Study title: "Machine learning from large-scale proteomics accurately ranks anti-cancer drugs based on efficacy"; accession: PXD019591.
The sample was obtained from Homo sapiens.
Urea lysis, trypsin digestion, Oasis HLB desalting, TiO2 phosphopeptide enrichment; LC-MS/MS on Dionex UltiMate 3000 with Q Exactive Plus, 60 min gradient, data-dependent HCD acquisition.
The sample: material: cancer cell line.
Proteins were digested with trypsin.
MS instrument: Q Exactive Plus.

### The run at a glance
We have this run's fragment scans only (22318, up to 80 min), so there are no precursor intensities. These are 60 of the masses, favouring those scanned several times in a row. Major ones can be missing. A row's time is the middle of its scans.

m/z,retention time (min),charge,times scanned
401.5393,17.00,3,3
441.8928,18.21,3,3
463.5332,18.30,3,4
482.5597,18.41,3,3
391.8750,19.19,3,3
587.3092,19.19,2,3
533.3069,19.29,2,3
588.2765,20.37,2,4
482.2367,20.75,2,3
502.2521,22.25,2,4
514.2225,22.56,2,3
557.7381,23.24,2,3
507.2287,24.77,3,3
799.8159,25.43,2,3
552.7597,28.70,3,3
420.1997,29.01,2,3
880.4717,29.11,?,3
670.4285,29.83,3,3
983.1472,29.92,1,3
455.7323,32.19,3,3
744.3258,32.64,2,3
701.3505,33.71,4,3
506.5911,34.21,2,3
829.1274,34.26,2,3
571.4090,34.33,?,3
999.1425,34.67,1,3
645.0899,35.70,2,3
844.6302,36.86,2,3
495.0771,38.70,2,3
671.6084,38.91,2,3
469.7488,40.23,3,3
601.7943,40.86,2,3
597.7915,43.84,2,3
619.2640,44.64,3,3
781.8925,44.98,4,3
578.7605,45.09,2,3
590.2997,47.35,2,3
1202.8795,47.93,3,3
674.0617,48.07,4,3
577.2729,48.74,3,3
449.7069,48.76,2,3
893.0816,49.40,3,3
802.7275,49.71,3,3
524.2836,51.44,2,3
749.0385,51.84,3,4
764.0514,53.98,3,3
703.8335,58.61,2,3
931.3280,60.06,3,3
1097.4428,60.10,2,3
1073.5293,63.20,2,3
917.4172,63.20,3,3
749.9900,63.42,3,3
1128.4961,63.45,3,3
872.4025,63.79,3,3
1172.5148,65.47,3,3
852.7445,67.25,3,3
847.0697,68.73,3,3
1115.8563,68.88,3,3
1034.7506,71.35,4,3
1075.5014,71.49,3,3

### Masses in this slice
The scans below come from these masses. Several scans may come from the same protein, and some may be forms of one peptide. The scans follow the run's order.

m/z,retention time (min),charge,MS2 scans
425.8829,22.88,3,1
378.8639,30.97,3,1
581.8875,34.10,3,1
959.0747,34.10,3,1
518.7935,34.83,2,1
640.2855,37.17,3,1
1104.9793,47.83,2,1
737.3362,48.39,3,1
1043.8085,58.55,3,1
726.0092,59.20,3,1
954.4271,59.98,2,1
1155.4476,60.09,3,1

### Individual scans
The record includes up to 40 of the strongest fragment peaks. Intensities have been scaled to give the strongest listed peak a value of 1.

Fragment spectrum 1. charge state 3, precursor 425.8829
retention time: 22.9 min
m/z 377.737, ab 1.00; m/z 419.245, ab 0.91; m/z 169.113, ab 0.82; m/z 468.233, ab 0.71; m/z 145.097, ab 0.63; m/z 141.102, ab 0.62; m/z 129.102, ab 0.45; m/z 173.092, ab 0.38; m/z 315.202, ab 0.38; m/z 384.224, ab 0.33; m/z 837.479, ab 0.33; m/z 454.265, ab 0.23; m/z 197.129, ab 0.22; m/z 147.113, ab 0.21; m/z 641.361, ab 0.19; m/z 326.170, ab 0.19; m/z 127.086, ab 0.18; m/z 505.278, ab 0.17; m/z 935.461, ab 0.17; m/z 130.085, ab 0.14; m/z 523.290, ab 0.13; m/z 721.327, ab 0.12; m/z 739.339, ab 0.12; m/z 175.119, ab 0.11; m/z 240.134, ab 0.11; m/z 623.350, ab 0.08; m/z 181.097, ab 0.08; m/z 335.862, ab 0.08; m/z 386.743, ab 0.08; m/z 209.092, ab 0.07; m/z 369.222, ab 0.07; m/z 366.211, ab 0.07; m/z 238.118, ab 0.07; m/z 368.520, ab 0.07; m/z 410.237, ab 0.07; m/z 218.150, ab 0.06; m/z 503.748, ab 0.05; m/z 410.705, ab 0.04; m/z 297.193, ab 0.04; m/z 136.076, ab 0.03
Possible sequences:
1. ATPAPVEKS(ph)PAK 0.99
Assigned peaks:
y1-H2O: 129.102
y1-NH3: 130.085
a2: 145.097
y1: 147.113
b2: 173.092
internal PV: 197.129
y2: 218.150
y3-H2O: 297.193
y3: 315.202
internal PVE: 326.170
y10(3+): 368.520
y4-H3PO4: 384.224
y7-H2O(2+): 410.705
y8-H3PO4(2+): 419.245
internal PVEK: 454.265
y8(2+): 468.233
y9(2+): 503.748
y6-H3PO4: 641.361
y6-H2O: 721.327
y6: 739.339
y8-H3PO4: 837.479
y8: 935.461

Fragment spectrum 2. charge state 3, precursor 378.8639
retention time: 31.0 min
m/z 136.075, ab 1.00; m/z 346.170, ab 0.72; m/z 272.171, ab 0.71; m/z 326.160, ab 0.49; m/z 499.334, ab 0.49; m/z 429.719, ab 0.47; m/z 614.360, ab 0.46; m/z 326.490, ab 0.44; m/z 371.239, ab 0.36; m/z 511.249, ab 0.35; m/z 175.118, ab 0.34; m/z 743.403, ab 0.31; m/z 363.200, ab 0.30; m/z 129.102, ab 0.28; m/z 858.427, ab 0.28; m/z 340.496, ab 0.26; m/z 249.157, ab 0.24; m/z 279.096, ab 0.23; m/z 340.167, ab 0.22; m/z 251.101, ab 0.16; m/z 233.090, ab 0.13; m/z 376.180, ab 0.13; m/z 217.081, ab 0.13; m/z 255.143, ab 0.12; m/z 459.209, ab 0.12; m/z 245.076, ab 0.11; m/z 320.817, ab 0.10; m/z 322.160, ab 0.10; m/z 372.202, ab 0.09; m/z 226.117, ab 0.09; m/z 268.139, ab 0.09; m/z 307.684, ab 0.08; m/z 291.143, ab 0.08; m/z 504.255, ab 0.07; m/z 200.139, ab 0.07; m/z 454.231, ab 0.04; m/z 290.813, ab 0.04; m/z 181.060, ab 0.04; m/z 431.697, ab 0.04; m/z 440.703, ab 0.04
Possible sequences:
1. LYDEDKVPR 0.99
Assigned peaks:
Y immonium: 136.075
y1: 175.118
internal DE-CO: 217.081
internal DE: 245.076
a2: 249.157
internal YD-CO: 251.101
y2-NH3: 255.143
y2: 272.171
internal YD: 279.096
y5(2+): 307.684
y6-H2O(2+): 363.200
y3: 371.239
y6(2+): 372.202
y7(2+): 429.719
y4: 499.334
y8(2+): 511.249
y5: 614.360
y6: 743.403
y7: 858.427

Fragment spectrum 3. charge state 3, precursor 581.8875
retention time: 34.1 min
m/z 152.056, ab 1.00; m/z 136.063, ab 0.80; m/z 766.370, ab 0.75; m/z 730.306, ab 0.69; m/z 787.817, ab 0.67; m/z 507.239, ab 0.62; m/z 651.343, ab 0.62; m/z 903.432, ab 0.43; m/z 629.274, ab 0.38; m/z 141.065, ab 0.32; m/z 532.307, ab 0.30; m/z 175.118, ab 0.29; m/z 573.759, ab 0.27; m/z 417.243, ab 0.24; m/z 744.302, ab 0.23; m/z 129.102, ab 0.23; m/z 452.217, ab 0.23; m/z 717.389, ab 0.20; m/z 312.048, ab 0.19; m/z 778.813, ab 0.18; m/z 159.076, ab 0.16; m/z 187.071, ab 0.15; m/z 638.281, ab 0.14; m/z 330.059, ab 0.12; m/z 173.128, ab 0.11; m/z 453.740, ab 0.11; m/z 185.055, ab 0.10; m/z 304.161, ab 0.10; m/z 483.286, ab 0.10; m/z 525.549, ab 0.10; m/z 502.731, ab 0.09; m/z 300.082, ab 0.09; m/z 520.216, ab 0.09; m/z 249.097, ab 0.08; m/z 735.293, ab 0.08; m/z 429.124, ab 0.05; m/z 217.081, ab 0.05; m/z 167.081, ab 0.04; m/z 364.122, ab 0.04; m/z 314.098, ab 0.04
Possible sequences:
1. ADS(ph)DEDQHDAYLER 0.99
Assigned peaks:
a2: 159.076
y1: 175.118
b2: 187.071
y2: 304.161
y3: 417.243
y7(2+): 452.217
y8-H2O(2+): 507.239
y9(2+): 573.759
y10-H2O(2+): 629.274
y10(2+): 638.281
y5: 651.343
y12-H3PO4(2+): 730.306
y6: 766.370
y13-H3PO4(2+): 787.817
y7: 903.432

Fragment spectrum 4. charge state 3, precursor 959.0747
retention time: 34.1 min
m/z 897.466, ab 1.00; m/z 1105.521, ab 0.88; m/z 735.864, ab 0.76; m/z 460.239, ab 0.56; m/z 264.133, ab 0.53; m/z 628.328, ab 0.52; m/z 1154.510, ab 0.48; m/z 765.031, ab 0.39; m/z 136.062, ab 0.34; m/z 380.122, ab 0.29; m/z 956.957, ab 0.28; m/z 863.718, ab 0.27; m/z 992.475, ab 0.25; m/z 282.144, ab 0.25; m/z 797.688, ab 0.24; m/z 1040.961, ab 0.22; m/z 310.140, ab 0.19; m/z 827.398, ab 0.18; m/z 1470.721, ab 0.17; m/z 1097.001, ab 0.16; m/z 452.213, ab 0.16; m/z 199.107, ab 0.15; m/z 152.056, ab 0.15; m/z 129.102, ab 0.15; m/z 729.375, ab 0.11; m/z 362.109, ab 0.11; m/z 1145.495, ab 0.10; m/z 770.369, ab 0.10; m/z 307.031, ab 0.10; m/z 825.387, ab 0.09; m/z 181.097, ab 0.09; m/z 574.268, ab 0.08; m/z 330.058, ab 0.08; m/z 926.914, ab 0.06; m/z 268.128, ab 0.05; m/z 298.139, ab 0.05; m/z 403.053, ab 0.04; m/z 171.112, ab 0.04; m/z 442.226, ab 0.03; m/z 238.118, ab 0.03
Possible sequences:
1. TS(ph)PTTPEASATNS(ph)PC(cam)TSKPATPAPSEK 0.60
2. TSPTT(ph)PEASATNS(ph)PC(cam)TSKPATPAPSEK 0.15
3. T(ph)SPTTPEASATNS(ph)PC(cam)TSKPATPAPSEK 0.05
The doubt is over which residue is modified.
Assigned peaks for the first candidate:
y1-H2O: 129.102
internal PT-CO: 171.112
internal PT-H2O: 181.097
internal PT: 199.107
b3-H3PO4: 268.128
internal PEA: 298.139
y4-H2O: 442.226
y4: 460.239
internal PC(cam)TSK: 574.268
y6: 628.328
y7: 729.375
y14(2+): 735.864
y15-H3PO4(2+): 770.369
y16-H3PO4(2+): 827.398
y9: 897.466
y17(2+): 926.914
y19-H3PO4(2+): 956.957
y20-H3PO4(2+): 992.475
y22-H3PO4(2+): 1105.521
y22-H2O(2+): 1145.495
y22(2+): 1154.510
y14: 1470.721

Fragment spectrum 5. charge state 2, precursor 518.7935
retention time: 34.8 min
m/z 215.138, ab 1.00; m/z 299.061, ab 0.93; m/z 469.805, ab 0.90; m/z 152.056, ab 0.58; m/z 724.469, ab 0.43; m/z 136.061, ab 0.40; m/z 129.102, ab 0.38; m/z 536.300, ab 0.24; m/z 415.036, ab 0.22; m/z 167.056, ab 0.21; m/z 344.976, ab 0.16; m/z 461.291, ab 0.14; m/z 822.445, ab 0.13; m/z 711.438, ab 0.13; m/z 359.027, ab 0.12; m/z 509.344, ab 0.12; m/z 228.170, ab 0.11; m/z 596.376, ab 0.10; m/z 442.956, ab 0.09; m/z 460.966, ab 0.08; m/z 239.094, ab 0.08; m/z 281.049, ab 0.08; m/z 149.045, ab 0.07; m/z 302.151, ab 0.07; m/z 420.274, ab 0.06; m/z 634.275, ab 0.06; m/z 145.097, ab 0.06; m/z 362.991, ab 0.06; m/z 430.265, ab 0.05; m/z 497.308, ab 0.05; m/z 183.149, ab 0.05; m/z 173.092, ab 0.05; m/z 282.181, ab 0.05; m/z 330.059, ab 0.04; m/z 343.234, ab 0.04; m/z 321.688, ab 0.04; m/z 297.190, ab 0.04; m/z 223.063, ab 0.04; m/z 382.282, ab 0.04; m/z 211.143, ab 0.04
Possible sequences:
1. KVS(ph)IVSKPV 0.98
Assigned peaks:
b2-NH3: 211.143
y2: 215.138
b2: 228.170
b3-H3PO4: 297.190
y3: 343.234
y4: 430.265
prec-H3PO4(2+): 469.805
b5-H3PO4: 509.344
b6-H3PO4: 596.376
y7-H3PO4: 711.438
b7-H3PO4: 724.469
b7: 822.445

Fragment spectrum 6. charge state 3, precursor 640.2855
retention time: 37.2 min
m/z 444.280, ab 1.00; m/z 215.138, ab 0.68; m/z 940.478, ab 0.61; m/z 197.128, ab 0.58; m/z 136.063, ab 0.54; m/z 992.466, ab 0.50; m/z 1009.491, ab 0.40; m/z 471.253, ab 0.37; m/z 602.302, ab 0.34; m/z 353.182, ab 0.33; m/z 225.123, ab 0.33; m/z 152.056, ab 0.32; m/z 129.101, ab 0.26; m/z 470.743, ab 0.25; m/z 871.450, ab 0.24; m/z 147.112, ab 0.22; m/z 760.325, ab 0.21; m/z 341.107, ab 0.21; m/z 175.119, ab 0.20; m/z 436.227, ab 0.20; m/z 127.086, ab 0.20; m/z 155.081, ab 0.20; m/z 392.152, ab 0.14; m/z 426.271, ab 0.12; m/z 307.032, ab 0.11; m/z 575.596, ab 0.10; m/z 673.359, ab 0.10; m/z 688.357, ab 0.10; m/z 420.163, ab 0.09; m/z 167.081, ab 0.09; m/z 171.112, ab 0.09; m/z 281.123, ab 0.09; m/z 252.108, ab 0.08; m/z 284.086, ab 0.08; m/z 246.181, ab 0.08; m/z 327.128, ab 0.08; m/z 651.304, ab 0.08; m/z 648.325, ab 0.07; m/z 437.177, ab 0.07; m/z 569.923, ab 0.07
Possible sequences:
1. ELQGDGPPSS(ph)PTNDPTVK 0.85
Assigned peaks:
internal GP-CO: 127.086
y1-H2O: 129.101
y1: 147.112
internal GP: 155.081
a2: 215.138
b2-H2O: 225.123
y2: 246.181
internal NDP: 327.128
b3-H2O: 353.182
y4-H2O: 426.271
y8(2+): 436.227
y4: 444.280
y9-H3PO4(2+): 470.743
y8: 871.450
y9-H3PO4: 940.478

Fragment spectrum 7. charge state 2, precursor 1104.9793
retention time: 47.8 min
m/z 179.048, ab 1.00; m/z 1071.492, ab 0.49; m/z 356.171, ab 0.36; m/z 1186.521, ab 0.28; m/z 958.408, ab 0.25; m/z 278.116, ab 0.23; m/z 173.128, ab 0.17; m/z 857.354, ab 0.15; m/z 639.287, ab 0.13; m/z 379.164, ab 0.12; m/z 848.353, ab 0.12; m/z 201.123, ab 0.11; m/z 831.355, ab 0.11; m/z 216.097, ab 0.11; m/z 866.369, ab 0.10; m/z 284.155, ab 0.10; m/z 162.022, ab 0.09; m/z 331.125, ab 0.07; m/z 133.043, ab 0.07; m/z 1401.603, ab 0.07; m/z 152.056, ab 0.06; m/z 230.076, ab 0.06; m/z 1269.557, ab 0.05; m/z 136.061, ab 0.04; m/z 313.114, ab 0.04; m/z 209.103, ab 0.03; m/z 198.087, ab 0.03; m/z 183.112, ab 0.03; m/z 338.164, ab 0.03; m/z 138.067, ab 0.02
Possible sequences:
1. FAHPADSTMIDTNDNTVTVC(cam) 0.99
Assigned peaks:
C(cam) immonium: 133.043
internal TV-CO: 173.128
y1: 179.048
internal TV-H2O: 183.112
internal TN-H2O: 198.087
internal TV: 201.123
internal AH: 209.103
internal TN: 216.097
internal ND: 230.076
y2: 278.116
internal DTN-H2O: 313.114
internal DTN: 331.125
b3-H2O: 338.164
b3: 356.171
y3: 379.164
b6: 639.287
b16-H2O(2+): 857.354
b16(2+): 866.369
b9: 958.408
b10: 1071.492
b11: 1186.521
b12-H2O: 1269.557
b13: 1401.603

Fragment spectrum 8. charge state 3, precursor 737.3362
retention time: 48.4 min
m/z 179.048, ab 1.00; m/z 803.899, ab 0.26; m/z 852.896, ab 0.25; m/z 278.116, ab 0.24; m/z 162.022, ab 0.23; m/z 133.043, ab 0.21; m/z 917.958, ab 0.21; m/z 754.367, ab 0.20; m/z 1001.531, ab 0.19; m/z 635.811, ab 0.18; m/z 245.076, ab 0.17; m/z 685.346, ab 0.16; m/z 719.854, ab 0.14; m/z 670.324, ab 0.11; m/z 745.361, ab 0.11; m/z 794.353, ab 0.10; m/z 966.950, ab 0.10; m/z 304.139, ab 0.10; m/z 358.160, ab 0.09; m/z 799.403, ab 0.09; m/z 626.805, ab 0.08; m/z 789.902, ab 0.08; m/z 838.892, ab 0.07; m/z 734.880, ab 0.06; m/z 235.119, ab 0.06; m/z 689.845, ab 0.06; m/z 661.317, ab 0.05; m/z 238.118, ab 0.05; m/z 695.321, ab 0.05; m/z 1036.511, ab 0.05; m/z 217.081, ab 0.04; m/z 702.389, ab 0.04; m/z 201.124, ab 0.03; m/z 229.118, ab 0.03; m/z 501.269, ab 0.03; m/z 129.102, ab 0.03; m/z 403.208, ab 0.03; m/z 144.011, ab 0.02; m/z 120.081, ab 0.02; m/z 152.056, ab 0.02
Possible sequences:
1. APS(ph)PHVVQENLHSEVVEVC(cam) 0.70
2. APSPHVVQENLHS(ph)EVVEVC(cam) 0.20
The doubt is over which residue is modified.
Assigned peaks for the first candidate:
C(cam) immonium: 133.043
y1: 179.048
internal EV-CO: 201.124
internal SE: 217.081
internal EV: 229.118
internal PH: 235.119
b3-H3PO4: 238.118
y2: 278.116
b13-H3PO4(2+): 689.845
b12(2+): 695.321
b14-H3PO4(2+): 754.367
b14-H2O(2+): 794.353
b15-H3PO4(2+): 803.899
b15(2+): 852.896
b17-H3PO4(2+): 917.958
b17(2+): 966.950

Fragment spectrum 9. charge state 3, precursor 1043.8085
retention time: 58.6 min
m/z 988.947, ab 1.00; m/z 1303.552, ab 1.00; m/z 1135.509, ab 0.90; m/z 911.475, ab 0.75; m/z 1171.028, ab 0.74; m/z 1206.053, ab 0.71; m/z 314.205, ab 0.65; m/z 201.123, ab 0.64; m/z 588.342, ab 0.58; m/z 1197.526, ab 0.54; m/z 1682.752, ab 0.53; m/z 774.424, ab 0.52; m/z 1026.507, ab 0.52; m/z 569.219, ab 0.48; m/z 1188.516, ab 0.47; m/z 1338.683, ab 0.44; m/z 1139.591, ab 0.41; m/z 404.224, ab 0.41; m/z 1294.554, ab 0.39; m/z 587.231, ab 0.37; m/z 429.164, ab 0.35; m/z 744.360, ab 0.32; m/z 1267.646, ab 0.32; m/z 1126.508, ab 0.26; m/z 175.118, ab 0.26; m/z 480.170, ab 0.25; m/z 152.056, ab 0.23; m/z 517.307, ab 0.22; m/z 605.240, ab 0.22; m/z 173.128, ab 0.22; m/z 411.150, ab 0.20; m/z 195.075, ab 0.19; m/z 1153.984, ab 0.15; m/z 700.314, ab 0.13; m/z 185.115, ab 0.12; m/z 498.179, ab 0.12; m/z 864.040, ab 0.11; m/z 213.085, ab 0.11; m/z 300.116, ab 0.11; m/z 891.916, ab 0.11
Possible sequences:
1. ETDTSALAAGSSQEVTY(ph)AQLDHWALTQR 0.65
2. ETDTSALAAGSS(ph)QEVTYAQLDHWALTQR 0.10
3. ETDTSALAAGSSQEVT(ph)YAQLDHWALTQR 0.10
4. ETDTSALAAGS(ph)SQEVTYAQLDHWALTQR 0.10
The doubt is over which residue is modified.
Assigned peaks for the first candidate:
internal VT-CO: 173.128
y1: 175.118
internal VT: 201.123
b2-H2O: 213.085
y3: 404.224
b4-H2O: 429.164
y4: 517.307
b6-H2O: 587.231
y5: 588.342
b6: 605.240
b7-H2O: 700.314
y6: 774.424
y7: 911.475
y8: 1026.507
y19-H2O(2+): 1126.508
y19(2+): 1135.509
y9: 1139.591
y20(2+): 1171.028
y10: 1267.646
y11: 1338.683
y13: 1682.752

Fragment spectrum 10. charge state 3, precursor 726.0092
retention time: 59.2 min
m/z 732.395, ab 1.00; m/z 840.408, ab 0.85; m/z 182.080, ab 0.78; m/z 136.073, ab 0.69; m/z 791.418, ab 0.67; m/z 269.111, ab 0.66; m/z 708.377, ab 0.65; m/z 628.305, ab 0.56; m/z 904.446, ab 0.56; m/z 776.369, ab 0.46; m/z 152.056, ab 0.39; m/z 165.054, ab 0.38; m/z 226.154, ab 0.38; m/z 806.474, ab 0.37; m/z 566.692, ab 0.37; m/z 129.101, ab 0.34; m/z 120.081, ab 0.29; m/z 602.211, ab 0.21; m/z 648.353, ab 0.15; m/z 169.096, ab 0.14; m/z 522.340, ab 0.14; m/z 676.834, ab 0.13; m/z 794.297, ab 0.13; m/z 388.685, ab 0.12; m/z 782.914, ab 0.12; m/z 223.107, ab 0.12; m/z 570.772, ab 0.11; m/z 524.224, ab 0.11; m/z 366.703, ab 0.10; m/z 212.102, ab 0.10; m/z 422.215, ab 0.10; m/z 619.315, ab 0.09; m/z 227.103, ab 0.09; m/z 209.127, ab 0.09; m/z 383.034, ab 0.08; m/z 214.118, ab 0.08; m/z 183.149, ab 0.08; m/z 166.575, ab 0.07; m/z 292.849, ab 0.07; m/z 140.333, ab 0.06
Possible sequences:
1. KPS(ph)LIGLDPEQGHLNPMSY 0.90
Assigned peaks:
Y immonium: 136.073
y1: 182.080
b2-NH3: 209.127
internal NP: 212.102
b2: 226.154
internal PE: 227.103
y2: 269.111
internal GHLN: 422.215
b5: 619.315
b15-H3PO4(2+): 791.418
b8-H3PO4: 806.474
b15(2+): 840.408
b8: 904.446

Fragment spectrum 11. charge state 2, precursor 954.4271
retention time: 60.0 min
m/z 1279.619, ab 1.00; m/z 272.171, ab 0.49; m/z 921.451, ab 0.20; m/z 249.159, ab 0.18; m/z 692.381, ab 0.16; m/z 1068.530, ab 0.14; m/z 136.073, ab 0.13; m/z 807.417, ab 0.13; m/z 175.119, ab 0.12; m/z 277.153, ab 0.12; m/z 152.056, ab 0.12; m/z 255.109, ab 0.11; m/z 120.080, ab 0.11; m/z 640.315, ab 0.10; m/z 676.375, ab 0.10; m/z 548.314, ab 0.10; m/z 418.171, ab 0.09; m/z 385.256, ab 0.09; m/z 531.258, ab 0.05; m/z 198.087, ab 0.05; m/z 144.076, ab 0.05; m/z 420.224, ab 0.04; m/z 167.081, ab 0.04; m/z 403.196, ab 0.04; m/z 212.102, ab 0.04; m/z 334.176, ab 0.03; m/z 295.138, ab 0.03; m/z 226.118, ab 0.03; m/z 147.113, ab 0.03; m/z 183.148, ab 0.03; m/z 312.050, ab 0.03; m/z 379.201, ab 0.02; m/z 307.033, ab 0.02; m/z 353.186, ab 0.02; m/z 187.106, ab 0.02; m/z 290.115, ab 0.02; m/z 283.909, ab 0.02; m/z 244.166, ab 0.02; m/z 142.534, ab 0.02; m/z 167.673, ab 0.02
Possible sequences:
1. IYGS(ph)QPNFNMQYIPR 0.99
Assigned peaks:
F immonium: 120.080
Y immonium: 136.073
y1: 175.119
internal PN: 212.102
internal QP: 226.118
a2: 249.159
y2: 272.171
b2: 277.153
b3: 334.176
y3: 385.256
b4-H3PO4: 403.196
b5-H3PO4: 531.258
y4: 548.314
y10(2+): 640.315
y5: 676.375
y6: 807.417
y7: 921.451
y8: 1068.530
y10: 1279.619

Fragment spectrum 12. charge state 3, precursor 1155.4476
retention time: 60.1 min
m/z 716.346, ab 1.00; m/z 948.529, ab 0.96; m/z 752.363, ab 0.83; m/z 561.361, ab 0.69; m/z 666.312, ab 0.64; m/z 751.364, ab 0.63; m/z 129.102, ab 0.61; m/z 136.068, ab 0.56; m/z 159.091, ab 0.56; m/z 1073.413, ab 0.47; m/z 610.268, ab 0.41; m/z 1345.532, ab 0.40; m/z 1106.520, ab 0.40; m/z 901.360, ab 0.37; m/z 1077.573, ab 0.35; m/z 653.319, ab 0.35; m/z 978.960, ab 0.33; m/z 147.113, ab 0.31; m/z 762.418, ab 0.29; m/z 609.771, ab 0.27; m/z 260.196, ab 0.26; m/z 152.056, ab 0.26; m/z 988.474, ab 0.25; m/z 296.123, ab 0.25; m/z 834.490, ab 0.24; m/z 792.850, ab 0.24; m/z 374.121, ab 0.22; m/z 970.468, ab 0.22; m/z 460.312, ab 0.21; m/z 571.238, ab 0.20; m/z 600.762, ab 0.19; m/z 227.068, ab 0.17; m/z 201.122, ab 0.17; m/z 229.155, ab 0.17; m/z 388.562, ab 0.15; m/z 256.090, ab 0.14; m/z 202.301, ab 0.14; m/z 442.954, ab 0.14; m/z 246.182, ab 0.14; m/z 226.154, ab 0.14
Possible sequences:
1. QDRENEEGDTGNWYS(ph)S(ph)DEDEGGSSVTSILK 0.40
2. QDRENEEGDTGNWY(ph)S(ph)SDEDEGGSSVTSILK 0.20
3. QDRENEEGDTGNWY(ph)SS(ph)DEDEGGSSVTSILK 0.20
The doubt is over which residue is modified.
Assigned peaks for the first candidate:
y1-H2O: 129.102
y1: 147.113
W immonium: 159.091
b2-NH3: 227.068
y2: 260.196
internal EDE: 374.121
y4: 460.312
y5: 561.361
y8: 834.490
b7: 901.360
y10: 948.529
b9: 1073.413
y11: 1077.573
b12: 1345.532

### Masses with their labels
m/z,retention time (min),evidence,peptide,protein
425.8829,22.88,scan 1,ATPAPVEKS(ph)PAK,H1-5
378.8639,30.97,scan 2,LYDEDKVPR,ACACA
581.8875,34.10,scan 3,ADS(ph)DEDQHDAYLER,SSRP1
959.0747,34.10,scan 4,TS(ph)PTTPEASATNS(ph)PC(cam)TSKPATPAPSEK (site uncertain),CHD3
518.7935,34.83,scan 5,KVS(ph)IVSKPV,ARHGAP35
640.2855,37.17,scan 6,ELQGDGPPSS(ph)PTNDPTVK,CHD3
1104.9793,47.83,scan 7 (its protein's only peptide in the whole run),FAHPADSTMIDTNDNTVTVC(cam),MBNL1 (rests on one peptide)
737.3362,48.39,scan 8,APS(ph)PHVVQENLHSEVVEVC(cam) (site uncertain),MYCBP2
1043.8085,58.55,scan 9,ETDTSALAAGSSQEVTY(ph)AQLDHWALTQR (site uncertain),LAIR1
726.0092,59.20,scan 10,KPS(ph)LIGLDPEQGHLNPMSY,PREX1
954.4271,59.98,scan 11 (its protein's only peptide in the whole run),IYGS(ph)QPNFNMQYIPR,BMX (rests on one peptide)
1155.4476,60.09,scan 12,QDRENEEGDTGNWYS(ph)S(ph)DEDEGGSSVTSILK (only a guess),"ZC3H4, if the peptide is right"

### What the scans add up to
- Scans 4 and 6: 2 peptides of Chromodomain-helicase-DNA-binding protein 3 (CHD3, Q12873). These scans cover residues 704-721 and 1537-1563 of its 2000 residues.